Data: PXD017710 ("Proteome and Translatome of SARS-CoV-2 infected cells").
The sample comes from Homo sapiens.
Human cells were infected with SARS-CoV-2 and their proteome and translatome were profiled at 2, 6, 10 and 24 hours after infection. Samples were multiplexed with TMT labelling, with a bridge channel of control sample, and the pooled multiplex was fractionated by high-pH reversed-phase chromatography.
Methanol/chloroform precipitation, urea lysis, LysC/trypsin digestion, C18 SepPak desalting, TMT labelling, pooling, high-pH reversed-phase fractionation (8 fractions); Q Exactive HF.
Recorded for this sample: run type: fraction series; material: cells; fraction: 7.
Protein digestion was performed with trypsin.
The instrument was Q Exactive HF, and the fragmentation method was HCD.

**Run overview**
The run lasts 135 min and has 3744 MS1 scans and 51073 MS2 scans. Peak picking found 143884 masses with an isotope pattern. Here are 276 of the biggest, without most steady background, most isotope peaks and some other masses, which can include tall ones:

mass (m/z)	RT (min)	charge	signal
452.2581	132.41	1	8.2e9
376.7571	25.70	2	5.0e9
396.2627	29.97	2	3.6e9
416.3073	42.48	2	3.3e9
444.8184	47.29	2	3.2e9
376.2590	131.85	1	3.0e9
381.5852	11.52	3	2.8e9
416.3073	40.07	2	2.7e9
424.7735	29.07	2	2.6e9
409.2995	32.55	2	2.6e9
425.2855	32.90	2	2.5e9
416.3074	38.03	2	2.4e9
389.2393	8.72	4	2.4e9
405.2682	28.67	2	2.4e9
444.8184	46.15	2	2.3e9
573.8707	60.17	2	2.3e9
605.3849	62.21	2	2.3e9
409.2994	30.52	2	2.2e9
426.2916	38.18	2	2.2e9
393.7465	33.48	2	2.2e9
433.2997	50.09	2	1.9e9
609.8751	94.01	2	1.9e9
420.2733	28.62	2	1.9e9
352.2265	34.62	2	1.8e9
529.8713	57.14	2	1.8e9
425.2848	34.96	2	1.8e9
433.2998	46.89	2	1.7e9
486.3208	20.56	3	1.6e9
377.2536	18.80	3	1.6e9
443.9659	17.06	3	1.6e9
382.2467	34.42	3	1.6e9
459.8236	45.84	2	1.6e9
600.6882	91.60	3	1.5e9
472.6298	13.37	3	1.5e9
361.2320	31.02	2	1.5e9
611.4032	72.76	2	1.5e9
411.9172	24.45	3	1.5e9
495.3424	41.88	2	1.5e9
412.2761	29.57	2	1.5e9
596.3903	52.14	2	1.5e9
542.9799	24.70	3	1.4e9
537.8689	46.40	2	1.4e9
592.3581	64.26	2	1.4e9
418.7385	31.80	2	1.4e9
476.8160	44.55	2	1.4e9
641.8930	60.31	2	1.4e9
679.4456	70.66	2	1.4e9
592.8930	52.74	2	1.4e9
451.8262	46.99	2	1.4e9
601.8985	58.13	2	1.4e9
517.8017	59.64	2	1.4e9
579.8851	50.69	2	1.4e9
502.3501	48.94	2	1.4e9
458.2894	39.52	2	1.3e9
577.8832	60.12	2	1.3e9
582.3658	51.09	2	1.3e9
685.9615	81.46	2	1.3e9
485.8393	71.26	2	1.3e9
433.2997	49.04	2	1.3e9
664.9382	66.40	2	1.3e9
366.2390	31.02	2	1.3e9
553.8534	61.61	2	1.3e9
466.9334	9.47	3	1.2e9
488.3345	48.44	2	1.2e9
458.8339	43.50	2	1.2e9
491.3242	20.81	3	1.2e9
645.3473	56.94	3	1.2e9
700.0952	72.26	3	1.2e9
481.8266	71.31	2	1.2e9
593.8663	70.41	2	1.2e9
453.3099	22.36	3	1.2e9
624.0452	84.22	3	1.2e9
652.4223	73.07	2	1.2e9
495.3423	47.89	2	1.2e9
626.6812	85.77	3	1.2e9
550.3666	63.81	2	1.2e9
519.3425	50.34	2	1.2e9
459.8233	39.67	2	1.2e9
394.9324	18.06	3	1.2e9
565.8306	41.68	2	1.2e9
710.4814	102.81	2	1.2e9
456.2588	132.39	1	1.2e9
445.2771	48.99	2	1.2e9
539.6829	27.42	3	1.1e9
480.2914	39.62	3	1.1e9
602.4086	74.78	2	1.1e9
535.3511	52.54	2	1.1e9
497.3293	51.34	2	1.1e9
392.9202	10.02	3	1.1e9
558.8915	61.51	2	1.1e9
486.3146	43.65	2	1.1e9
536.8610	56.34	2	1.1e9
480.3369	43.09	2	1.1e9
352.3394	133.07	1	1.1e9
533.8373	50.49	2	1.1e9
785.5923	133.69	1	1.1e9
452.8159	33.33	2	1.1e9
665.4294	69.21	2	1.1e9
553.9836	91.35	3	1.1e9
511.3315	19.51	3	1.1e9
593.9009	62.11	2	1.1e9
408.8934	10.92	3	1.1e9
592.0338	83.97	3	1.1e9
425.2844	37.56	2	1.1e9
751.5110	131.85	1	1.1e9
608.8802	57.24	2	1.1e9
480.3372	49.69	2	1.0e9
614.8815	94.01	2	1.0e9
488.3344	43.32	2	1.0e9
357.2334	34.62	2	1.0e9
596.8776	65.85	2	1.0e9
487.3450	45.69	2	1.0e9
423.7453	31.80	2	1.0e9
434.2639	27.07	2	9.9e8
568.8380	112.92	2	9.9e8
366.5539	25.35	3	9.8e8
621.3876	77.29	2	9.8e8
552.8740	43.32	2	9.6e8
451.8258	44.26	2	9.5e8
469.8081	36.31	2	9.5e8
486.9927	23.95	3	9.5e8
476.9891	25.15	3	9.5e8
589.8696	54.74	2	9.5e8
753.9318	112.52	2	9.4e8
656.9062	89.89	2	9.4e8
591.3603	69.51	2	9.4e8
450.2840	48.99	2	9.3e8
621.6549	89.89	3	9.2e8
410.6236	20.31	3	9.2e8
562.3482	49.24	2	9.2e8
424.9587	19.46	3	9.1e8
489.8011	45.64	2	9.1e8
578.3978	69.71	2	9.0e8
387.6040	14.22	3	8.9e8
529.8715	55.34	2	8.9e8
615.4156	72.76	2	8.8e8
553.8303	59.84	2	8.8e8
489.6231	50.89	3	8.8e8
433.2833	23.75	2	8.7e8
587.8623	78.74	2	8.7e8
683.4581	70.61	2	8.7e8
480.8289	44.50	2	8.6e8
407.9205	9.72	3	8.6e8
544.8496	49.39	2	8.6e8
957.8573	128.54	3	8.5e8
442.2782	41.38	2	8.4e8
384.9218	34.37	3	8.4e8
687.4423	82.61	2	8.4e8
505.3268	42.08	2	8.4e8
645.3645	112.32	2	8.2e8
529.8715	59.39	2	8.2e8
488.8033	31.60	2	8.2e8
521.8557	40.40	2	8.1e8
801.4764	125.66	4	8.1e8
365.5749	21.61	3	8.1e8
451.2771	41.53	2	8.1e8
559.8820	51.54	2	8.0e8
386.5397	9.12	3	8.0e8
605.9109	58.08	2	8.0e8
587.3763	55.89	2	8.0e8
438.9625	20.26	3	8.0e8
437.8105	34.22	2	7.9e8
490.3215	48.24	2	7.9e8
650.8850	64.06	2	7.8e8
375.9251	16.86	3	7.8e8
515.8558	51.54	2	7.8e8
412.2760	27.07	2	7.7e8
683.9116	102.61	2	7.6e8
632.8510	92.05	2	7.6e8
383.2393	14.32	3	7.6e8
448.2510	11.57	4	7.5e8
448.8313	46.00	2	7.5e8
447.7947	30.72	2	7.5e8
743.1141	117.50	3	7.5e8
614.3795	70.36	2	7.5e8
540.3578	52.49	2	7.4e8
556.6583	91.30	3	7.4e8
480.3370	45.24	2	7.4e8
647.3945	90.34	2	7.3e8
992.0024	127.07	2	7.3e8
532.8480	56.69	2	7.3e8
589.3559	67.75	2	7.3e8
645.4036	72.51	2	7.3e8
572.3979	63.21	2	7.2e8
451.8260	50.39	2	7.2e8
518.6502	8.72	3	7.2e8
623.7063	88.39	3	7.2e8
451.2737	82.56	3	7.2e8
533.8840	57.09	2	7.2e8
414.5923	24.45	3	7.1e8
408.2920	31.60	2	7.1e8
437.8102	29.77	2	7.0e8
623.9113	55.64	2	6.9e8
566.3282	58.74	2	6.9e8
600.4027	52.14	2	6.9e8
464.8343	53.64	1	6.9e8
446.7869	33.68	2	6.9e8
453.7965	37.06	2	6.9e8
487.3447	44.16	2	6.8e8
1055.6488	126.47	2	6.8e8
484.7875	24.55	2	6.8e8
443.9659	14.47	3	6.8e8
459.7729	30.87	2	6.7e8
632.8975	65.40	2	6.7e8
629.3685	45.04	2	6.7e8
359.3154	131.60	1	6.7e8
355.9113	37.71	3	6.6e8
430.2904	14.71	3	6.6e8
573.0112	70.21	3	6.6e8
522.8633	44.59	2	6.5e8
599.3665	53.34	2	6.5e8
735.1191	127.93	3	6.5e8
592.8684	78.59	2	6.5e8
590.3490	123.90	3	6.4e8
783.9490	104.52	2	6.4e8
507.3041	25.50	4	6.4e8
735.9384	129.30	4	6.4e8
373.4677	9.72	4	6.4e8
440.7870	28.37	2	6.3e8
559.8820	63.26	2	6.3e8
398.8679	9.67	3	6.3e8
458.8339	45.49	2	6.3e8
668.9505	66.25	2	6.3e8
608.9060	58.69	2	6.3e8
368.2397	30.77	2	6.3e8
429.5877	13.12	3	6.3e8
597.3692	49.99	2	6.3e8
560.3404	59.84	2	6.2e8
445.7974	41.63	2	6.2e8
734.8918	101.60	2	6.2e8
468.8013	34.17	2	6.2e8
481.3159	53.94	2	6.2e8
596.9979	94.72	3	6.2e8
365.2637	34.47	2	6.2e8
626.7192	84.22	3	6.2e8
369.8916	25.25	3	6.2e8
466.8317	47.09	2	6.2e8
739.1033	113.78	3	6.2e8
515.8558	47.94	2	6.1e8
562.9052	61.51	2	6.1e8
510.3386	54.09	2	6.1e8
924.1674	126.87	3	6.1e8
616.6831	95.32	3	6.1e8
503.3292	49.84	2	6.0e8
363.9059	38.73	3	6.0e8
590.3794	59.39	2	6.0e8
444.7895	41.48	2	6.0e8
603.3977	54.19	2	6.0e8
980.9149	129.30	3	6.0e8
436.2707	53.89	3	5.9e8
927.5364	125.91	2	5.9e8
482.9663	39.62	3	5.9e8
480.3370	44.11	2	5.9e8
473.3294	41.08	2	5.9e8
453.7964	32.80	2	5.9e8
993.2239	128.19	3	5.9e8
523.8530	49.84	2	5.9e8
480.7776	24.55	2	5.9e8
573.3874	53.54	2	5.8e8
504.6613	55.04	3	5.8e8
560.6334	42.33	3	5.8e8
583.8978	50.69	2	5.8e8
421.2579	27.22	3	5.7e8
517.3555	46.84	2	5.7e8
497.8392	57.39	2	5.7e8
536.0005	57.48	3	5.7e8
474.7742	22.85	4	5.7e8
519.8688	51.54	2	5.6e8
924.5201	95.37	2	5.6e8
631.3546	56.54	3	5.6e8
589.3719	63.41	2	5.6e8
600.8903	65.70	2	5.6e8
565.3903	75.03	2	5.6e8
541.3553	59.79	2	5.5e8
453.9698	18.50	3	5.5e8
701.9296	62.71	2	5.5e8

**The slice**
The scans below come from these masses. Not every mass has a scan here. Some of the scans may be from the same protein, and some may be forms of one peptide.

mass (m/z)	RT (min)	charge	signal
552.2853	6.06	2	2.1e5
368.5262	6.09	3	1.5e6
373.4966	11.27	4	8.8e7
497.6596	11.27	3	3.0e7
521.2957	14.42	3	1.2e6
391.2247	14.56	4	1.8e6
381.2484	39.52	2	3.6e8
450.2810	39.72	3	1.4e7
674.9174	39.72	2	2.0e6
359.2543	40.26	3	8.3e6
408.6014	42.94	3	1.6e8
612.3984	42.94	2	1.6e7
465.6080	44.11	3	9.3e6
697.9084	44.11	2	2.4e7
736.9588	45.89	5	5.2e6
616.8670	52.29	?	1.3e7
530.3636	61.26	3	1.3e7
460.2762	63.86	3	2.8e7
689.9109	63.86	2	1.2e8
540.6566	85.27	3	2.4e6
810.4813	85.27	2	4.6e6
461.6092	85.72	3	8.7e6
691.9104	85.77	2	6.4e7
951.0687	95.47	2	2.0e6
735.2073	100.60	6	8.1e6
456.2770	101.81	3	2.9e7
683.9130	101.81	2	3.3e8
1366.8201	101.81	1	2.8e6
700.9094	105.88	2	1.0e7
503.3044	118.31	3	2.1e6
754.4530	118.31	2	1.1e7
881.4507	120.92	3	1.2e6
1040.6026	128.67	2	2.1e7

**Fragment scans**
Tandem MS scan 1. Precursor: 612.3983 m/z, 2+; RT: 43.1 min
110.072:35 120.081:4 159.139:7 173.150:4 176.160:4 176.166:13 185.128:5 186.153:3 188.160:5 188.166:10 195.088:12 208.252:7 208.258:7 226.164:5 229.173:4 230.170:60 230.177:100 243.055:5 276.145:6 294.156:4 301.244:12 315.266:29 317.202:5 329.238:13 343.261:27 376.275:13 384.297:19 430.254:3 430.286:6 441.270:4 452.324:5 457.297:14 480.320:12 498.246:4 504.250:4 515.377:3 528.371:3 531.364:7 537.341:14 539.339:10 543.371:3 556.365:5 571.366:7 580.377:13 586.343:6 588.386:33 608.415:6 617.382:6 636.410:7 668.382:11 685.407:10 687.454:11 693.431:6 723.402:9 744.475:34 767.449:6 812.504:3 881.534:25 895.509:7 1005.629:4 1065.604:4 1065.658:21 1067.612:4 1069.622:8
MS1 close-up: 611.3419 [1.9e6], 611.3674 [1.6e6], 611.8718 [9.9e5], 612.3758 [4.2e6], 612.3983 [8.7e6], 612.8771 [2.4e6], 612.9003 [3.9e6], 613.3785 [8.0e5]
Proposed sequence: [+229.1629]-LHGTLPK[+229.1629]
Certainty: favoured
Other contenders: -
Marked peaks: 110.072 = imm H; 230.170 = cleaved tag; 343.261 = b1; 376.275 = y1; 441.270 = y6^2; 452.324 = a2; 480.320 = b2; 537.341 = b3; 687.454 = y4; 744.475 = y5; 881.534 = y6

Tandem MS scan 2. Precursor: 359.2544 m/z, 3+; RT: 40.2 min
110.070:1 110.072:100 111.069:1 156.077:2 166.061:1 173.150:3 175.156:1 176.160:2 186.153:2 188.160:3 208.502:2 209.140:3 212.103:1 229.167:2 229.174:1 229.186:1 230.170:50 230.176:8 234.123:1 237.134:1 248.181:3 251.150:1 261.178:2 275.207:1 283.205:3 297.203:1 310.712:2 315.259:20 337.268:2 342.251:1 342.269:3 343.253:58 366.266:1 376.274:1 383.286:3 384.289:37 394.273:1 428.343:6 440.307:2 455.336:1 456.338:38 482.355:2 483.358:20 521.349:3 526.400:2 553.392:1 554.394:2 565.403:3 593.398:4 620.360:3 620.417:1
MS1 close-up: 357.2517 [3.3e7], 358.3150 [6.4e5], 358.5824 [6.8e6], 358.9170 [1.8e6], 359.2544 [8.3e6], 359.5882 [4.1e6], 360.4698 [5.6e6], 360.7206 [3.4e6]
Proposed sequence: not identified

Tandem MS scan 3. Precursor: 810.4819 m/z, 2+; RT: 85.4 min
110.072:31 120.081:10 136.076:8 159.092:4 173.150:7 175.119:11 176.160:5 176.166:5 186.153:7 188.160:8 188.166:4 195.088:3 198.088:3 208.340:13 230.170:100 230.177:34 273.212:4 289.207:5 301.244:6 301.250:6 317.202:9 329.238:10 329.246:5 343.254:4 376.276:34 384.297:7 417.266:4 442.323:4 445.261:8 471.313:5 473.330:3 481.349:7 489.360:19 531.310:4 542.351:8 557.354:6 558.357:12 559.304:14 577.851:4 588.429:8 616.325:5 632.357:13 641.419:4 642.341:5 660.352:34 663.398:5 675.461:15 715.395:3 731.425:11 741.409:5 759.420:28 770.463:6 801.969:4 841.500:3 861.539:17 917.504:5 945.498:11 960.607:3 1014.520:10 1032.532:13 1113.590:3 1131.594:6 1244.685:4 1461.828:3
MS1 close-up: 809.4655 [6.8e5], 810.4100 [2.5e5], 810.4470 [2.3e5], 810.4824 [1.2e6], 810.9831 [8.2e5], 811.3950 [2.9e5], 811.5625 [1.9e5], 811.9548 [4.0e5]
Proposed sequence: [+229.1629]-SQNTVWSVIK[+229.1629]
Certainty: secure
Other contenders: -
Marked peaks: 159.092 = imm W; 230.170 = cleaved tag; 289.207 = a1; 317.202 = b1; 376.276 = y1; 417.266 = a2; 445.261 = b2; 489.360 = y2; 531.310 = a3; 559.304 = b3; 588.429 = y3; 632.357 = a4; 642.341 = b4-H2O; 660.352 = b4; 675.461 = y4; 731.425 = a5; 741.409 = b5-H2O; 759.420 = b5; 801.969 = prec-NH3^2; 861.539 = y5; 917.504 = a6; 945.498 = b6; 960.607 = y6; 1014.520 = b7-H2O; 1032.532 = b7; 1113.590 = b8-H2O; 1131.594 = b8; 1244.685 = b9

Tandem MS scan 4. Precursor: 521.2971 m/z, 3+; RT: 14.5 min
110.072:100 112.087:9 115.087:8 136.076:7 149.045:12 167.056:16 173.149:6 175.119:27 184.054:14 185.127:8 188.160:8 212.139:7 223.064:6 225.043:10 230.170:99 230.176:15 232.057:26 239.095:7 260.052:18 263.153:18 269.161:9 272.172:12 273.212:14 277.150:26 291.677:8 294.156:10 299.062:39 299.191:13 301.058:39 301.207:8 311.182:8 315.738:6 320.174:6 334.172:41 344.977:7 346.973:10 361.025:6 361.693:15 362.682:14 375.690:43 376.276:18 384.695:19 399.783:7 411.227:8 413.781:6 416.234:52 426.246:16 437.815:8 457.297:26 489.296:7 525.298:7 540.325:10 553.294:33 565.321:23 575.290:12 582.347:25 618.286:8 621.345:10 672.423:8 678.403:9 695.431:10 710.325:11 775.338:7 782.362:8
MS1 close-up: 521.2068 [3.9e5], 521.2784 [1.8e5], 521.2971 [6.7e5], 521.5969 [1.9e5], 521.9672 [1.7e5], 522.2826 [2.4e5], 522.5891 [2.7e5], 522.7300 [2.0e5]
Proposed sequence: [+229.1629]-ADHNTVLPGRPR
Certainty: secure
Other contenders: -
Marked peaks: 110.072 = imm H; 112.087 = imm R-NH3; 175.119 = y1; 230.170 = cleaved tag; 272.172 = y2; 273.212 = a1; 277.150 = b3^2; 291.677 = y5^2; 301.207 = b1; 311.182 = int(PGR); 334.172 = b4^2; 375.690 = b5-H2O^2; 384.695 = b5^2; 416.234 = b2; 525.298 = a3; 553.294 = b3; 565.321 = y5-NH3; 582.347 = y5; 678.403 = y6-NH3; 695.431 = y6

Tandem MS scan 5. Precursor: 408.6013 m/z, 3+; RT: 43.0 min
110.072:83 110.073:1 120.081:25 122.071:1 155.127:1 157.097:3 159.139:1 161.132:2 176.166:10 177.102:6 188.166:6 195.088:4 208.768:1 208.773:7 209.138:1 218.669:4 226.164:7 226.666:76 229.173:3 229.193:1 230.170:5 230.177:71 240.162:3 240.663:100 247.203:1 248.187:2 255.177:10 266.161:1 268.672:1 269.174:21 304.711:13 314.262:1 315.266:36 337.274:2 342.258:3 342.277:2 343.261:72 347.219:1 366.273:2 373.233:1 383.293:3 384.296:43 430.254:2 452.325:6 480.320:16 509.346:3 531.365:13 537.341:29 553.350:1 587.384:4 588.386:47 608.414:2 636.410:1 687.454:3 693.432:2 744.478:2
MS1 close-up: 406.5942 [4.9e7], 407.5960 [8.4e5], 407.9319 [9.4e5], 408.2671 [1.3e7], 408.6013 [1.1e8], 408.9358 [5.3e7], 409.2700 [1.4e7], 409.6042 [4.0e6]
Proposed sequence: unidentified

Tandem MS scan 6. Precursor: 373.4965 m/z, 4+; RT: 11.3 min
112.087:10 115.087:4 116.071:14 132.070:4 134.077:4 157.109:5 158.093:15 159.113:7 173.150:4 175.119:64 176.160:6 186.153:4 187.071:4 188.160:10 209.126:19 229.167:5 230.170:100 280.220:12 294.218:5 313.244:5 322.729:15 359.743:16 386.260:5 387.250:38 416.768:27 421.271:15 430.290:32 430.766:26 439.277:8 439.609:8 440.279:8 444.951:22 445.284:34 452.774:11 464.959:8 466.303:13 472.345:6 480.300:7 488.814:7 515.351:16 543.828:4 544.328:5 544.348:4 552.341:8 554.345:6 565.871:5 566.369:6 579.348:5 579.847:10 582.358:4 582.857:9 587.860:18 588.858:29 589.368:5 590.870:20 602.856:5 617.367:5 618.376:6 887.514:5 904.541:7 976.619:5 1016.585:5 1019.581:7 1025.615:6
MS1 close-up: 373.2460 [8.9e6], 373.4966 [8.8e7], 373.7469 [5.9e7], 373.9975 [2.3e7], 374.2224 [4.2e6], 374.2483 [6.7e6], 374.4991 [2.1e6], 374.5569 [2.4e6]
Proposed sequence: [+229.1629]-K[+229.1629]GESVK[+229.1629]R
Certainty: secure
Other contenders: -
Marked peaks: 112.087 = imm R-NH3; 157.109 = y1-H2O; 158.093 = y1-NH3; 175.119 = y1; 230.170 = cleaved tag; 294.218 = b1^2; 322.729 = b2^2; 359.743 = y4^2; 387.250 = b3^2; 430.766 = b4^2; 452.774 = y6^2; 480.300 = b5^2; 515.351 = y2-NH3; 887.514 = y6-NH3; 904.541 = y6

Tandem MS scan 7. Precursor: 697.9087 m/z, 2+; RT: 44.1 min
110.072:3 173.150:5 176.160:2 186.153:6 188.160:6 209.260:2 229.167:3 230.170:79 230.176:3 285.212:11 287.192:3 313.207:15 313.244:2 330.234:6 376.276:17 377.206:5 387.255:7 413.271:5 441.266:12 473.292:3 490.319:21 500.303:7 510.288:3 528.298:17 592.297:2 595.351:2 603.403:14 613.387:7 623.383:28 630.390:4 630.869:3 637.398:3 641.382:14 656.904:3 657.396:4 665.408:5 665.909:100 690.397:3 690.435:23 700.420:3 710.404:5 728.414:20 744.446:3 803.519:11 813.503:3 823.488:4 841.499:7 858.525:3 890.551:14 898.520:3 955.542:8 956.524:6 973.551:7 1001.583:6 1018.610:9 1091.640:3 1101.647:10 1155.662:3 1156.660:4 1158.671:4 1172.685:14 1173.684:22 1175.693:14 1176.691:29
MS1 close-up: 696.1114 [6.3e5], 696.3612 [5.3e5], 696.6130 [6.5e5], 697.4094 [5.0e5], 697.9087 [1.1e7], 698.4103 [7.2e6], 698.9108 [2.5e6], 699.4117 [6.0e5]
Proposed sequence: [+229.1629]-M[+15.9949]QSLSLNK[+229.1629]
Certainty: secure
Other contenders: -
Marked peaks: 230.170 = cleaved tag; 376.276 = y1; 377.206 = b1; 441.266 = b2-CH4SO; 473.292 = y2-NH3; 490.319 = y2; 528.298 = b3-CH4SO; 592.297 = b3; 603.403 = y3; 641.382 = b4-CH4SO; 665.909 = prec-CH4SO^2; 690.435 = y4; 728.414 = b5-CH4SO; 803.519 = y5; 841.499 = b6-CH4SO; 890.551 = y6; 955.542 = b7-CH4SO; 1001.583 = y7-NH3; 1018.610 = y7

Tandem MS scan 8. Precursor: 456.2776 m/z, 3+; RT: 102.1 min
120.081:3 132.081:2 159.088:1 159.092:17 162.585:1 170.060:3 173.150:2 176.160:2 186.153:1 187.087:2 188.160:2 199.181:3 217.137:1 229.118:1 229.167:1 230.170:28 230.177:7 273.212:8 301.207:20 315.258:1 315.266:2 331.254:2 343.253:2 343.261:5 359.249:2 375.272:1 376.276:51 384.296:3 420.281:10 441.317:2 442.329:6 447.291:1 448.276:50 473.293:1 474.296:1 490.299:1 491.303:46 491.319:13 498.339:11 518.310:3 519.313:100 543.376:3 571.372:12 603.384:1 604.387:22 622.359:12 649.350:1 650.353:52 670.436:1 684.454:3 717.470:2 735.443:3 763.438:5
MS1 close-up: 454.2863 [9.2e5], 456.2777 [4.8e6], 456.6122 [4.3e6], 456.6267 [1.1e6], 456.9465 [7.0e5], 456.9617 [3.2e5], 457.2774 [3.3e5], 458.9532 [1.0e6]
Proposed sequence: [+229.1629]-AFAMIIDK[+229.1629]
Certainty: secure
Other contenders: -
Marked peaks: 120.081 = imm F; 229.118 = int(ID); 230.170 = cleaved tag; 273.212 = a1; 301.207 = b1; 359.249 = y1-NH3; 376.276 = y1; 420.281 = a2; 448.276 = b2; 473.293 = y2-H2O; 491.303 = y2; 491.319 = a3; 519.313 = b3; 604.387 = y3; 622.359 = a4; 650.353 = b4; 717.470 = y4; 735.443 = a5; 763.438 = b5

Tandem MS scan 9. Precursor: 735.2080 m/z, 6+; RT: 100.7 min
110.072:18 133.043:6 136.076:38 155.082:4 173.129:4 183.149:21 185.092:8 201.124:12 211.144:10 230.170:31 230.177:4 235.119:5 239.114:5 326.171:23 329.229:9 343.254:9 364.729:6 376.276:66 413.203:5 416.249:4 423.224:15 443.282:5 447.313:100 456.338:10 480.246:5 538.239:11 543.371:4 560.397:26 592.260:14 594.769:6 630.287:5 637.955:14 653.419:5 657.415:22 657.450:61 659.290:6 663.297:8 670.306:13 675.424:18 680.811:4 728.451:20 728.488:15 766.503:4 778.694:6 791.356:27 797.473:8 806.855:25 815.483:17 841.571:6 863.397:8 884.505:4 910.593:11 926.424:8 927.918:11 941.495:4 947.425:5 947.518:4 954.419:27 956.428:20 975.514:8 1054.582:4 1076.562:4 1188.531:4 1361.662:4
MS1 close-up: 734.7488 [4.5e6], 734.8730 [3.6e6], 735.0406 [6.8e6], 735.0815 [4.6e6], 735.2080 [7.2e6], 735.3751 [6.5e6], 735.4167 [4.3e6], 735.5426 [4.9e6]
Proposed sequence: [+229.1629]-C[+57.0215]SDAAGYPHATHDLEGPPLDAYSIQGQHTISPLDLAK[+229.1629] with an M+2 precursor
Certainty: secure
Other contenders: -
Marked peaks: 110.072 = imm H; 133.043 = imm C(cam); 136.076 = imm Y; 155.082 = int(GP); 173.129 = int(SI-CO); 183.149 = int(PL-CO); 185.092 = int(SP); 201.124 = int(SI); 211.144 = int(PL); 230.170 = cleaved tag; 235.119 = int(PH); 239.114 = int(TH); 326.171 = int(PLD); 376.276 = y1; 413.203 = int(SPLD); 423.224 = int(PPLD); 443.282 = y6^2; 447.313 = y2; 538.239 = b13^3; 543.371 = y3-NH3; 560.397 = y3; 592.260 = b3; 594.769 = b9^2; 630.287 = b10^2; 637.955 = b16^3; 657.415 = y4-H2O; 659.290 = int(PHATHD); 663.297 = b4; 670.306 = b17^3; 675.424 = y4; 680.811 = b11^2; 778.694 = b20^3; 791.356 = b6; 806.855 = b13^2; 863.397 = b14^2; 926.424 = a7; 927.918 = b15^2; 947.425 = b16-H2O^2; 954.419 = b7; 956.428 = b16^2; 1188.531 = b9

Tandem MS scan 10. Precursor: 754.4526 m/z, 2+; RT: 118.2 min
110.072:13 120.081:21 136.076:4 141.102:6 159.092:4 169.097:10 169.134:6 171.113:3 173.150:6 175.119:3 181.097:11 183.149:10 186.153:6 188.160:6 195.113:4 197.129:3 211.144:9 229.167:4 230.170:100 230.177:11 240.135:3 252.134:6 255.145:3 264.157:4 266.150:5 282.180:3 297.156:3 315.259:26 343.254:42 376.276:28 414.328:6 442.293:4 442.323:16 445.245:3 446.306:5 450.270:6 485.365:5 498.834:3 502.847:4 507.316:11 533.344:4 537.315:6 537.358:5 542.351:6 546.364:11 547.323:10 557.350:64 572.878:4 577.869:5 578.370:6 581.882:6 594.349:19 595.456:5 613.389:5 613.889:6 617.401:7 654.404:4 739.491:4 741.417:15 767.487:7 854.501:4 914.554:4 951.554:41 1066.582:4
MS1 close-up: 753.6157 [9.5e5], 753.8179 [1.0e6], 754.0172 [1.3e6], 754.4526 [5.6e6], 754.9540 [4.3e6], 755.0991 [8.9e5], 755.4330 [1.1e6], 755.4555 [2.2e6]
Proposed sequence: [+229.1629]-LVDPLFSMK[+229.1629]
Certainty: secure
Other contenders: -
Marked peaks: 120.081 = imm F; 183.149 = int(PL-CO); 211.144 = int(PL); 230.170 = cleaved tag; 315.259 = a1; 343.254 = b1; 376.276 = y1; 414.328 = a2; 442.323 = b2; 445.245 = int(PLFS); 507.316 = y2; 557.350 = b3; 594.349 = y3; 654.404 = b4; 739.491 = a5; 741.417 = y4; 767.487 = b5; 854.501 = y5; 914.554 = b6; 951.554 = y6; 1066.582 = y7

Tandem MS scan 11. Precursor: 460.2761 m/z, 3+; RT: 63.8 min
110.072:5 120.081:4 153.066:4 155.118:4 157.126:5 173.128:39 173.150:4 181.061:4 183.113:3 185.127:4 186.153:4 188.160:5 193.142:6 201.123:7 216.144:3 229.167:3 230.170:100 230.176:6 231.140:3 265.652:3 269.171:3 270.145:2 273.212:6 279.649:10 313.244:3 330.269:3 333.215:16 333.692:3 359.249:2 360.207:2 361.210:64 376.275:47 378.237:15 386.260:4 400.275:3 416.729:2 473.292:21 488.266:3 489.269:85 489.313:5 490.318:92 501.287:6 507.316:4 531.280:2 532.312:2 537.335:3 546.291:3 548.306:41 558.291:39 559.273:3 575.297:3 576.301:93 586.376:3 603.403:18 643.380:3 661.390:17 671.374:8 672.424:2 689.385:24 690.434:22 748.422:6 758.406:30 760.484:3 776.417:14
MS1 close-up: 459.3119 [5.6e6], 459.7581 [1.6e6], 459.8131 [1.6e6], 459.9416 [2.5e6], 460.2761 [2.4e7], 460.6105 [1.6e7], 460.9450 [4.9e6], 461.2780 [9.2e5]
Against scan 7, this peptide measures about 16.00 Da lighter. The peaks in common include scan 7's y1, y2, y3 and y4. Moved by the same mass: scan 7's b1 to 361.210, b3 to 576.301.
Proposed sequence: [+229.1629]-MQSLSLNK[+229.1629]
Certainty: secure
Other contenders: -
Marked peaks: 173.128 = int(SL-CO); 183.113 = int(SL-H2O); 201.123 = int(SL); 230.170 = cleaved tag; 333.215 = a1; 359.249 = y1-NH3; 361.210 = b1; 376.275 = y1; 473.292 = y2-NH3; 489.269 = b2; 490.318 = y2; 548.306 = a3; 558.291 = b3-H2O; 559.273 = b3-NH3; 576.301 = b3; 586.376 = y3-NH3; 603.403 = y3; 661.390 = a4; 671.374 = b4-H2O; 672.424 = y4-H2O; 689.385 = b4; 690.434 = y4; 748.422 = a5; 758.406 = b5-H2O; 776.417 = b5

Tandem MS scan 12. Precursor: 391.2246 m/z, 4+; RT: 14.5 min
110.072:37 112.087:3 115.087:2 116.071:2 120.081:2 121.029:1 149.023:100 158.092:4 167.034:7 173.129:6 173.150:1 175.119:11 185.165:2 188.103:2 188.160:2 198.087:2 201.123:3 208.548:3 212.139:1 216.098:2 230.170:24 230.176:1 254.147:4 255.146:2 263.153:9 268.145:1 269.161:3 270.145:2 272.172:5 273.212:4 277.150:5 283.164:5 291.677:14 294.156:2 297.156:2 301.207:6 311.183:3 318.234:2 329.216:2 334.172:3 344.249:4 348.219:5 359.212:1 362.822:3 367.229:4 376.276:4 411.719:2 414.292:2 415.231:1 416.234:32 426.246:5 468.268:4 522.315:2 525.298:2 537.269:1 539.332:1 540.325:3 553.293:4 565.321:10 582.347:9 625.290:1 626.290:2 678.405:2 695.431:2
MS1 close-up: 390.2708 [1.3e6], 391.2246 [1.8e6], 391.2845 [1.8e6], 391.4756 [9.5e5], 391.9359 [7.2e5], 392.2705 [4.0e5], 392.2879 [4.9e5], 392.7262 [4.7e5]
Same neutral mass as scan 4, in a different charge state and at about the same time. Recurring here: that scan's b3, b3^2, b4^2, y1, y2, y5, y5^2 and y6.
Proposed sequence: [+229.1629]-ADHNTVLPGRPR
Certainty: secure
Other contenders: -
Marked peaks: 110.072 = imm H; 112.087 = imm R-NH3; 158.092 = y1-NH3; 173.129 = int(TV-CO); 175.119 = y1; 188.103 = int(NT-CO); 198.087 = int(NT-H2O); 201.123 = int(TV); 216.098 = int(NT); 230.170 = cleaved tag; 255.146 = y2-NH3; 268.145 = b3-H2O^2; 272.172 = y2; 273.212 = a1; 277.150 = b3^2; 283.164 = y5-NH3^2; 291.677 = y5^2; 301.207 = b1; 311.183 = int(PGR); 334.172 = b4^2; 348.219 = y6^2; 416.234 = b2; 468.268 = y4-NH3; 525.298 = a3; 553.293 = b3; 565.321 = y5-NH3; 582.347 = y5; 678.405 = y6-NH3; 695.431 = y6

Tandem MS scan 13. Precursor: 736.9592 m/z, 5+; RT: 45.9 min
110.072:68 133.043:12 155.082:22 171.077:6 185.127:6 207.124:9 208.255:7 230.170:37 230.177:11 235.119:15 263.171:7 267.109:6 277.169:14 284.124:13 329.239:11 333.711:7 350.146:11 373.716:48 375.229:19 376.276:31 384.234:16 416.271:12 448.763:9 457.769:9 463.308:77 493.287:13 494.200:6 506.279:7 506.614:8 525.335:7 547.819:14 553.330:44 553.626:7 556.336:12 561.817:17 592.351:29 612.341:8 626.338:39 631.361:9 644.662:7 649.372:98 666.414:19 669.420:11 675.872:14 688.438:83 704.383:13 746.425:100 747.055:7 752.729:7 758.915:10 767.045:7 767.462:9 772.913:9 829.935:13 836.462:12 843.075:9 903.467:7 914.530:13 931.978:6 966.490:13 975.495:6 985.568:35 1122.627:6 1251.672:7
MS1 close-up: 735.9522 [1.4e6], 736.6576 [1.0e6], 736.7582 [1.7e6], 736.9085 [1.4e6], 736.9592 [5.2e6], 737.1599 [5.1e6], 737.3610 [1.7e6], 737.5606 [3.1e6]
Proposed sequence: [+229.1629]-VSHITFAHEVGHNFGSPHDSGTEC[+57.0215]TPGESK[+229.1629] with an M+1 precursor
Certainty: secure
Other contenders: -
Marked peaks: 110.072 = imm H; 133.043 = imm C(cam); 155.082 = int(PG); 207.124 = int(PH-CO); 230.170 = cleaved tag; 235.119 = int(PH); 267.109 = int(HE); 277.169 = b3^2; 284.124 = int(PGE); 329.239 = b1; 333.711 = b4^2; 350.146 = int(PHD); 373.716 = y5^2; 375.229 = b5-H2O^2; 376.276 = y1; 384.234 = b5^2; 416.271 = b2; 448.763 = b6-H2O^2; 457.769 = b6^2; 463.308 = y2; 493.287 = b7^2; 494.200 = int(PHDSG); 525.335 = a3; 553.330 = b3; 553.626 = b13^3; 561.817 = b8^2; 592.351 = y3; 626.338 = b9^2; 631.361 = y4-H2O; 649.372 = y4; 666.414 = b4; 675.872 = b10^2; 704.383 = b11^2; 746.425 = y5; 767.045 = b19^3; 767.462 = b5; 772.913 = b12^2; 829.935 = b13^2; 903.467 = b14^2; 914.530 = b6; 931.978 = b15^2; 966.490 = b16-H2O^2; 975.495 = b16^2; 985.568 = b7; 1122.627 = b8; 1251.672 = b9

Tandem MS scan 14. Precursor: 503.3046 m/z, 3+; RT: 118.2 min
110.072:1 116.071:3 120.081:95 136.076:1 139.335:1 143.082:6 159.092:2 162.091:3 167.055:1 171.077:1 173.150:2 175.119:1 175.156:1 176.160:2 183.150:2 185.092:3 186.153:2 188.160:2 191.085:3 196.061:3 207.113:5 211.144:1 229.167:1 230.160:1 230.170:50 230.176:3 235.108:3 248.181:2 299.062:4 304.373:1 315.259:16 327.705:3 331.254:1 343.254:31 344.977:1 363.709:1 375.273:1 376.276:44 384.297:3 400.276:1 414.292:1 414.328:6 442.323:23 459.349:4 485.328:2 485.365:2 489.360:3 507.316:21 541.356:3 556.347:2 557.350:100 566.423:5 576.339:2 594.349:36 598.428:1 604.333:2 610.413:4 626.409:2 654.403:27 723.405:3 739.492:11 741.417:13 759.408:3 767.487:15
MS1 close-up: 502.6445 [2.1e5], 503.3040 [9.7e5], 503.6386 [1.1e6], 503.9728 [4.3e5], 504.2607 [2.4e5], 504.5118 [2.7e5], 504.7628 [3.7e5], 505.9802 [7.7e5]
The same neutral mass as scan 10, in a different charge state and at about the same time. Recurring here: that scan's b2, b3, b4, b5, y1, y2, y3 and y4.
Proposed sequence: [+229.1629]-LVDPLFSMK[+229.1629]
Certainty: secure
Other contenders: -
Marked peaks: 120.081 = imm F; 183.150 = int(PL-CO); 207.113 = int(FS-CO); 211.144 = int(PL); 230.170 = cleaved tag; 235.108 = int(FS); 315.259 = a1; 343.254 = b1; 376.276 = y1; 414.328 = a2; 442.323 = b2; 507.316 = y2; 557.350 = b3; 576.339 = y3-H2O; 594.349 = y3; 626.409 = a4; 654.403 = b4; 723.405 = y4-H2O; 739.492 = a5; 741.417 = y4; 767.487 = b5

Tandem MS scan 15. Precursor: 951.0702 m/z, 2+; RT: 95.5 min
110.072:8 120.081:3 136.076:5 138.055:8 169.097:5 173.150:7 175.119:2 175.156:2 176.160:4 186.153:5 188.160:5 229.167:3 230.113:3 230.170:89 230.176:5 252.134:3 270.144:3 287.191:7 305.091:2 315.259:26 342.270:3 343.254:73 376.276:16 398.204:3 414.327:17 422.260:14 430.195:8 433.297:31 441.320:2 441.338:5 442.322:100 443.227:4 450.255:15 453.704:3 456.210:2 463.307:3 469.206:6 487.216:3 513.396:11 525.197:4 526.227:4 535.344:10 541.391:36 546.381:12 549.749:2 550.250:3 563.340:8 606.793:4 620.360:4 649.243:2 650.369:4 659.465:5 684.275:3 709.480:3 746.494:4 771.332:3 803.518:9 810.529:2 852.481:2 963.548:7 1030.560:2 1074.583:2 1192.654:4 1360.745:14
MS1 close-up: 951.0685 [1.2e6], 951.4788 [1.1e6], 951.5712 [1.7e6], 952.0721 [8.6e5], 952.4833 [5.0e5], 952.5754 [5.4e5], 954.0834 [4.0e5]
Proposed sequence: [+229.1629]-LVVPATQC[+57.0215]GSLIGK[+229.1629]
Certainty: secure
Other contenders: -
Marked peaks: 169.097 = int(PA); 230.113 = int(TQ); 230.170 = cleaved tag; 252.134 = int(PAT-H2O); 270.144 = int(PAT); 305.091 = int(C[+57.0215]GS); 315.259 = a1; 343.254 = b1; 376.276 = y1; 398.204 = int(PATQ); 414.327 = a2; 433.297 = y2; 442.322 = b2; 513.396 = a3; 541.391 = b3; 546.381 = y3; 659.465 = y4; 709.480 = b5; 746.494 = y5; 803.518 = y6; 810.529 = b6; 963.548 = y7; 1074.583 = y8-NH3; 1192.654 = y9; 1360.745 = y11

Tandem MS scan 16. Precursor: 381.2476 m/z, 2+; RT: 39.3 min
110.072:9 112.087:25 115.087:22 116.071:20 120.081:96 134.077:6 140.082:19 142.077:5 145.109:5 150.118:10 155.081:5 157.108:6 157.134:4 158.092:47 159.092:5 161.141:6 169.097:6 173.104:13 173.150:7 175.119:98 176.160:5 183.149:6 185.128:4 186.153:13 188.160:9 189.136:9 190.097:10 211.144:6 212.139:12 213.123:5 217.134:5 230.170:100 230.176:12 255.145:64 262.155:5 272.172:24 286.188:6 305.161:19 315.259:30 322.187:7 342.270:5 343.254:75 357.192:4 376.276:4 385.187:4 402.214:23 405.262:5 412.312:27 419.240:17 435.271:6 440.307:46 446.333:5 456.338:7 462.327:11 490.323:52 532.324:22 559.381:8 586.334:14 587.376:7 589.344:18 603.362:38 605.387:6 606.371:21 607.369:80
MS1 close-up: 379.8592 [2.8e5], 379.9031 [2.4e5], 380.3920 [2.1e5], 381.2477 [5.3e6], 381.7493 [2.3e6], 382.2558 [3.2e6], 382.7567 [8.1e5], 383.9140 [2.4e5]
Proposed sequence: unknown

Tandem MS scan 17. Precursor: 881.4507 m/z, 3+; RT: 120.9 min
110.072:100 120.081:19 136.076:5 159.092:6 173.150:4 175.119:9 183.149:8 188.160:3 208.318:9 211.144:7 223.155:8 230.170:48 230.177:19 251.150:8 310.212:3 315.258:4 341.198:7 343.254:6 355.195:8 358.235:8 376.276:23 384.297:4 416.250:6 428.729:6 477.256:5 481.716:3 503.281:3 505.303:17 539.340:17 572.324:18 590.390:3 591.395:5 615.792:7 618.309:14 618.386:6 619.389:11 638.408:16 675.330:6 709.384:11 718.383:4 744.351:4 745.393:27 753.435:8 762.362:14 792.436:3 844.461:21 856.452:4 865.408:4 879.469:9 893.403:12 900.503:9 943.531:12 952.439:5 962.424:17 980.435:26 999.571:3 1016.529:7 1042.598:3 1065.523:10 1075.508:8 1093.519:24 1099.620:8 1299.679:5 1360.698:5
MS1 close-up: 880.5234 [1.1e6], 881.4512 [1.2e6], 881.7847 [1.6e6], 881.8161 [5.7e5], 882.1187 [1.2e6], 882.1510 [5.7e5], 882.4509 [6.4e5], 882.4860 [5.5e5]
Proposed sequence: [+229.1629]-WSDGSMSLHLGNEVFDVYK[+229.1629]
Certainty: secure
Other contenders: -
Marked peaks: 110.072 = imm H; 120.081 = imm F; 136.076 = imm Y; 159.092 = imm W; 223.155 = int(LH-CO); 230.170 = cleaved tag; 251.150 = int(LH); 376.276 = y1; 416.250 = b1; 503.281 = b2; 539.340 = y2; 615.792 = b9^2; 618.309 = b3; 638.408 = y3; 675.330 = b4; 744.351 = b5-H2O; 753.435 = y4; 762.362 = b5; 865.408 = a6; 893.403 = b6; 900.503 = y5; 952.439 = a7; 962.424 = b7-H2O; 980.435 = b7; 999.571 = y6; 1065.523 = a8; 1075.508 = b8-H2O; 1093.519 = b8; 1299.679 = y9

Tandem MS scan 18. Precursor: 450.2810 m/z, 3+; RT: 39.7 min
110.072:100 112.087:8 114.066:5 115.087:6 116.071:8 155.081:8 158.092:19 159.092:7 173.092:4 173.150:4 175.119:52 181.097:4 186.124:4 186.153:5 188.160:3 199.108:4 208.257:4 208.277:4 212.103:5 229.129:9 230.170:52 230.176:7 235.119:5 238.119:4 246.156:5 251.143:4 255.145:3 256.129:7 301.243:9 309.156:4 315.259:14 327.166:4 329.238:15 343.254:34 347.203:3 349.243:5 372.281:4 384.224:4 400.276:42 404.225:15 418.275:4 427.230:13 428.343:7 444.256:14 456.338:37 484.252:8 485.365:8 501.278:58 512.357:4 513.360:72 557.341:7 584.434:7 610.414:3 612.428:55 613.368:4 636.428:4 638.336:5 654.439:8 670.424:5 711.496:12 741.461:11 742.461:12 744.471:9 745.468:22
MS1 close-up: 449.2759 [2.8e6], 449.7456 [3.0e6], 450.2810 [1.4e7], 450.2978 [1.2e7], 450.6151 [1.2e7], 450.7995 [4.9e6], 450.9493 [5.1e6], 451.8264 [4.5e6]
Proposed sequence: [+229.1629]-VALVVHPGTAR
Certainty: secure
Other contenders: -
Marked peaks: 110.072 = imm H; 112.087 = imm R-NH3; 155.081 = int(PG); 158.092 = y1-NH3; 173.092 = int(TA); 175.119 = y1; 229.129 = y2-NH3; 230.170 = cleaved tag; 235.119 = int(HP); 238.119 = int(PGT-H2O); 246.156 = y2; 251.143 = y5^2; 256.129 = int(PGT); 301.243 = a1; 327.166 = int(PGTA); 329.238 = b1; 347.203 = y3; 372.281 = a2; 400.276 = b2; 404.225 = y4; 484.252 = y5-NH3; 485.365 = a3; 501.278 = y5; 513.360 = b3; 584.434 = a4; 612.428 = b4; 638.336 = y6; 711.496 = b5

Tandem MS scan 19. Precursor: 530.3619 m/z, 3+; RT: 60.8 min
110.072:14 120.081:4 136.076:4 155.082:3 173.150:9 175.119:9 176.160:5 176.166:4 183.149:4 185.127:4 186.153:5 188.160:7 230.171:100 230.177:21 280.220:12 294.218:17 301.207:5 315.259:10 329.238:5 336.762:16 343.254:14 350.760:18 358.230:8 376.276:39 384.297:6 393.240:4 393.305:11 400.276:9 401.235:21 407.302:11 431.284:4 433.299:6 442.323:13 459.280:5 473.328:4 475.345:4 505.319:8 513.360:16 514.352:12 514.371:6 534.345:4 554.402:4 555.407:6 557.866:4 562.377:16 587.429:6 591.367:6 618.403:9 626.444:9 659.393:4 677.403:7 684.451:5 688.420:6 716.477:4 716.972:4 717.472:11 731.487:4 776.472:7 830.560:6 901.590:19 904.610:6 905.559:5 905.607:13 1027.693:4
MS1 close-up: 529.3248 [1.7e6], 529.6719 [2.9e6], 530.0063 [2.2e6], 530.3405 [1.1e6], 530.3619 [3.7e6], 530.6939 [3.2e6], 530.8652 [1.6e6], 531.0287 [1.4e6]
Proposed sequence: [+229.1629]-K[+229.1629]LIVDSVK[+229.1629]
Certainty: probable
Other contenders: -
Marked peaks: 230.171 = cleaved tag; 294.218 = b1^2; 350.760 = b2^2; 376.276 = y1; 407.302 = b3^2; 475.345 = y2; 514.352 = b5^2; 557.866 = b6^2; 562.377 = y3; 587.429 = b1; 659.393 = y4-H2O; 677.403 = y4; 776.472 = y5; 1027.693 = b5

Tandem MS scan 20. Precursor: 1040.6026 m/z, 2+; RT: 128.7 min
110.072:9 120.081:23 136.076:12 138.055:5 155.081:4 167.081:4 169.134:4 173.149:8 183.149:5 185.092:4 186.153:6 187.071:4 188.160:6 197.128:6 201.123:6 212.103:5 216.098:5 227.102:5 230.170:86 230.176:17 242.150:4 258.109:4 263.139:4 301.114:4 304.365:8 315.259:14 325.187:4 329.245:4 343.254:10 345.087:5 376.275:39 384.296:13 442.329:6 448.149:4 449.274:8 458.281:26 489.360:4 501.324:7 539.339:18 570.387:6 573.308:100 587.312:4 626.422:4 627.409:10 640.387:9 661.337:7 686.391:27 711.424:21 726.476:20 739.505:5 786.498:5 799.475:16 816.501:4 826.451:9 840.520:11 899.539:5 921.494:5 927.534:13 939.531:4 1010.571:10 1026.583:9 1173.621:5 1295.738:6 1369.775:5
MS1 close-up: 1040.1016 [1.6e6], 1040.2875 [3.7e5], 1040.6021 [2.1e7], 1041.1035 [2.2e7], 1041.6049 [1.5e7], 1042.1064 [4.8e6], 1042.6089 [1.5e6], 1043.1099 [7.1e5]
Proposed sequence: [+229.1629]-IDDILQTLLDATYK[+229.1629]
Certainty: secure
Other contenders: -
Marked peaks: 136.076 = imm Y; 187.071 = int(DA); 230.170 = cleaved tag; 242.150 = int(LQ); 315.259 = a1; 343.254 = b1; 376.275 = y1; 458.281 = b2; 539.339 = y2; 573.308 = b3; 640.387 = y3; 686.391 = b4; 711.424 = y4; 799.475 = b5; 826.451 = y5; 899.539 = a6; 927.534 = b6; 939.531 = y6; 1010.571 = b7-H2O; 1369.775 = b10

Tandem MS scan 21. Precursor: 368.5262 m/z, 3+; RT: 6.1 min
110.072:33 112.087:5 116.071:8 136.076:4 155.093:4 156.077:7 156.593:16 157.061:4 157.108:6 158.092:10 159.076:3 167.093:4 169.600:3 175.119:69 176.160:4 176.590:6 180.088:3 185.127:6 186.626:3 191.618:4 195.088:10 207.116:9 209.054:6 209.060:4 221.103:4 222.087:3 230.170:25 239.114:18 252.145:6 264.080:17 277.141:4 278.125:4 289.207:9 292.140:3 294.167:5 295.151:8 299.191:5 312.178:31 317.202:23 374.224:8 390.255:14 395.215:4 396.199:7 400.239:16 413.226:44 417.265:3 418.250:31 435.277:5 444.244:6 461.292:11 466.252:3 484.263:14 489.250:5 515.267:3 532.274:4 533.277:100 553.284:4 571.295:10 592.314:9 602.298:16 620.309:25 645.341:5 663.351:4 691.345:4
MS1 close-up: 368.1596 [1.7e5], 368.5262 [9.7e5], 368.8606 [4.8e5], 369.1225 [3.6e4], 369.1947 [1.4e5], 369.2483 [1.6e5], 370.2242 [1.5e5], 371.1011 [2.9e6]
Proposed sequence: [+229.1629]-STDSATHR
Certainty: secure
Other contenders: -
Marked peaks: 110.072 = imm H; 112.087 = imm R-NH3; 156.593 = y2^2; 157.108 = y1-H2O; 158.092 = y1-NH3; 159.076 = int(SA); 175.119 = y1; 207.116 = y3^2; 221.103 = int(TH-H2O); 230.170 = cleaved tag; 239.114 = int(TH); 289.207 = a1; 294.167 = y2-H2O; 295.151 = y2-NH3; 312.178 = y2; 317.202 = b1; 390.255 = a2; 395.215 = y3-H2O; 396.199 = y3-NH3; 400.239 = b2-H2O; 413.226 = y3; 418.250 = b2; 466.252 = y4-H2O; 484.263 = y4; 515.267 = b3-H2O; 533.277 = b3; 553.284 = y5-H2O; 571.295 = y5; 592.314 = a4; 602.298 = b4-H2O; 620.309 = b4; 663.351 = a5; 691.345 = b5

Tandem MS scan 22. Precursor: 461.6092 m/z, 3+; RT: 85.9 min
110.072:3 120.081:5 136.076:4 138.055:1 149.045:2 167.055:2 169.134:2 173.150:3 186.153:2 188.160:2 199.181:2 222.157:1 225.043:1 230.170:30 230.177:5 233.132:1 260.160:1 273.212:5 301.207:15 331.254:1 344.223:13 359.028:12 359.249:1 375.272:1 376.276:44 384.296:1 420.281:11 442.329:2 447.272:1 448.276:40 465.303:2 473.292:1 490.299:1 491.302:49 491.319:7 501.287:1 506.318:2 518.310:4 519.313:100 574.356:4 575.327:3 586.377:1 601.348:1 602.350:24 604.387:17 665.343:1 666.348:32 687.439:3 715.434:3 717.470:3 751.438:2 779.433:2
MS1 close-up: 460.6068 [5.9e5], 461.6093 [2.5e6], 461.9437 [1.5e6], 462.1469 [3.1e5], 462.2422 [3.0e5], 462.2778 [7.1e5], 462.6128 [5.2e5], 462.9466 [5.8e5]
Relative to scan 8, the neutral mass is about 15.99 Da heavier. Shared peaks include that scan's b1, b2, b3, y1, y2, y3 and y4. Moved by the same mass: that scan's b4 to 666.348, b5 to 779.433.
Proposed sequence: [+229.1629]-AFAM[+15.9949]IIDK[+229.1629]
Certainty: secure
Other contenders: -
Marked peaks: 120.081 = imm F; 230.170 = cleaved tag; 273.212 = a1; 301.207 = b1; 359.249 = y1-NH3; 376.276 = y1; 420.281 = a2; 448.276 = b2; 473.292 = y2-H2O; 491.302 = y2; 491.319 = a3; 519.313 = b3; 586.377 = y3-H2O; 602.350 = b4-CH4SO; 604.387 = y3; 666.348 = b4; 715.434 = b5-CH4SO; 717.470 = y4; 751.438 = a5; 779.433 = b5

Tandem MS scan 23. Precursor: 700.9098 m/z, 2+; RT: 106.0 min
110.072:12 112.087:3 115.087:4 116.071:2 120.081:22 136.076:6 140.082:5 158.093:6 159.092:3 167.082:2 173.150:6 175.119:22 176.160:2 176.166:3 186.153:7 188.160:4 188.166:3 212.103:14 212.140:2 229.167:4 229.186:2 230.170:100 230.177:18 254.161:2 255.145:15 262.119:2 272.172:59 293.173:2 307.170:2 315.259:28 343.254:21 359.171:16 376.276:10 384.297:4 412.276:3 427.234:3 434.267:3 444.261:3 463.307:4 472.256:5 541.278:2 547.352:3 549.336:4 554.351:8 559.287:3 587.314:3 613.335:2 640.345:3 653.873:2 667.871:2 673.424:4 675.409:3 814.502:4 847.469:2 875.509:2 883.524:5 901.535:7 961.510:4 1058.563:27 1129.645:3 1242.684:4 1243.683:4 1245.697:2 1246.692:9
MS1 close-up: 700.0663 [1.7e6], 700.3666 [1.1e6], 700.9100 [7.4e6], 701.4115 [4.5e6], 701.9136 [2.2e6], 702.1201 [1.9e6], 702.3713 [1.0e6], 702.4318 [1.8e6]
Proposed sequence: [+229.1629]-LPNFLSVEPR
Certainty: secure
Other contenders: -
Marked peaks: 112.087 = imm R-NH3; 120.081 = imm F; 158.093 = y1-NH3; 175.119 = y1; 212.103 = int(PN); 230.170 = cleaved tag; 254.161 = y2-H2O; 255.145 = y2-NH3; 262.119 = int(NF); 272.172 = y2; 315.259 = a1; 343.254 = b1; 359.171 = int(PNF); 472.256 = y8-H2O^2; 554.351 = b3; 559.287 = int(PNFLS); 587.314 = y5; 814.502 = b5; 847.469 = y7; 883.524 = b6-H2O; 901.535 = b6; 961.510 = y8; 1058.563 = y9; 1129.645 = b8

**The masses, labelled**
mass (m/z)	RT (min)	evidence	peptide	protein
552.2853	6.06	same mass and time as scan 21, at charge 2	[+229.1629]-STDSATHR	LEO1
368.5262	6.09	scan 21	[+229.1629]-STDSATHR	LEO1
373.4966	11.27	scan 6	[+229.1629]-K[+229.1629]GESVK[+229.1629]R	PCBP1
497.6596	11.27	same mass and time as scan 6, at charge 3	[+229.1629]-K[+229.1629]GESVK[+229.1629]R	PCBP1
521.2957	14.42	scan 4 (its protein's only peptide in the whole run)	[+229.1629]-ADHNTVLPGRPR	BMP2K (rests on one peptide)
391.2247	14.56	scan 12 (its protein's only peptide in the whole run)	[+229.1629]-ADHNTVLPGRPR	BMP2K (rests on one peptide)
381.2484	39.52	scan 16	unassigned	-
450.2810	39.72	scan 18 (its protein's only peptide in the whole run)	[+229.1629]-VALVVHPGTAR	STX4 (rests on one peptide)
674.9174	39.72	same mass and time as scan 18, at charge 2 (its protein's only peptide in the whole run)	[+229.1629]-VALVVHPGTAR	STX4 (rests on one peptide)
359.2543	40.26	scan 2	unassigned	-
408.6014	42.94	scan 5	unassigned	-
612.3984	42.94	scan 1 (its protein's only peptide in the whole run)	[+229.1629]-LHGTLPK[+229.1629] (uncertain)	CCL27, if the peptide is right (rests on one peptide)
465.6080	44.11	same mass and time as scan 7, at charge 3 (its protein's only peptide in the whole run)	[+229.1629]-M[+15.9949]QSLSLNK[+229.1629]	PDAP1 (rests on one peptide)
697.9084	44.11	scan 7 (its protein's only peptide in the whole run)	[+229.1629]-M[+15.9949]QSLSLNK[+229.1629]	PDAP1 (rests on one peptide)
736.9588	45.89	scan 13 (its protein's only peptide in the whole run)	[+229.1629]-VSHITFAHEVGHNFGSPHDSGTEC[+57.0215]TPGESK[+229.1629] with an M+1 precursor	ADAM10 (rests on one peptide)
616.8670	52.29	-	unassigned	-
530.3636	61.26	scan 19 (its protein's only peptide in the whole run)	[+229.1629]-K[+229.1629]LIVDSVK[+229.1629]	RAD21 (rests on one peptide)
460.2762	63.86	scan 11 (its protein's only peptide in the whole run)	[+229.1629]-MQSLSLNK[+229.1629]	PDAP1 (rests on one peptide)
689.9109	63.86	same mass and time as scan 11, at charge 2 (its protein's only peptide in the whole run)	[+229.1629]-MQSLSLNK[+229.1629]	PDAP1 (rests on one peptide)
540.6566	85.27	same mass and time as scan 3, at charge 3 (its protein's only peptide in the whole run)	[+229.1629]-SQNTVWSVIK[+229.1629]	SLC25A15 (rests on one peptide)
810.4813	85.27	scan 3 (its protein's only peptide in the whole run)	[+229.1629]-SQNTVWSVIK[+229.1629]	SLC25A15 (rests on one peptide)
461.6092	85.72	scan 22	[+229.1629]-AFAM[+15.9949]IIDK[+229.1629]	PCBP1 (or a close relative)
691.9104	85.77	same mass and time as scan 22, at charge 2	[+229.1629]-AFAM[+15.9949]IIDK[+229.1629]	PCBP1 (or a close relative)
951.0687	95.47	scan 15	[+229.1629]-LVVPATQC[+57.0215]GSLIGK[+229.1629]	PCBP1
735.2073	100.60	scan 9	[+229.1629]-C[+57.0215]SDAAGYPHATHDLEGPPLDAYSIQGQHTISPLDLAK[+229.1629] with an M+2 precursor	PCBP1
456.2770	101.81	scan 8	[+229.1629]-AFAMIIDK[+229.1629]	PCBP1 (or a close relative)
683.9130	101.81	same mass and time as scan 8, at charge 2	[+229.1629]-AFAMIIDK[+229.1629]	PCBP1 (or a close relative)
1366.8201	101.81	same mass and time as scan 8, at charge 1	[+229.1629]-AFAMIIDK[+229.1629]	PCBP1 (or a close relative)
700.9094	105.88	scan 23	[+229.1629]-LPNFLSVEPR	LEO1
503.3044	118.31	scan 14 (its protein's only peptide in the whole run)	[+229.1629]-LVDPLFSMK[+229.1629]	GNPDA2 (rests on one peptide)
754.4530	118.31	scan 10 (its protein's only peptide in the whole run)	[+229.1629]-LVDPLFSMK[+229.1629]	GNPDA2 (rests on one peptide)
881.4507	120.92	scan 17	[+229.1629]-WSDGSMSLHLGNEVFDVYK[+229.1629]	LEO1
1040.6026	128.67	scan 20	[+229.1629]-IDDILQTLLDATYK[+229.1629]	CYP51A1

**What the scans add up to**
- Scans 6, 8, 9, 15 and 22: 4 peptides of Poly(rC)-binding protein 1 (PCBP1, Q15365). These scans cover residues 32-38, 71-78, 102-115 and 201-237 of its 356 residues. 1 of the peptides could also come from a close relative.
- Scans 17, 21 and 23: 3 peptides of RNA polymerase-associated protein LEO1 (LEO1, Q8WVC0). These scans cover residues 378-387, 443-461 and 495-502 of its 666 residues.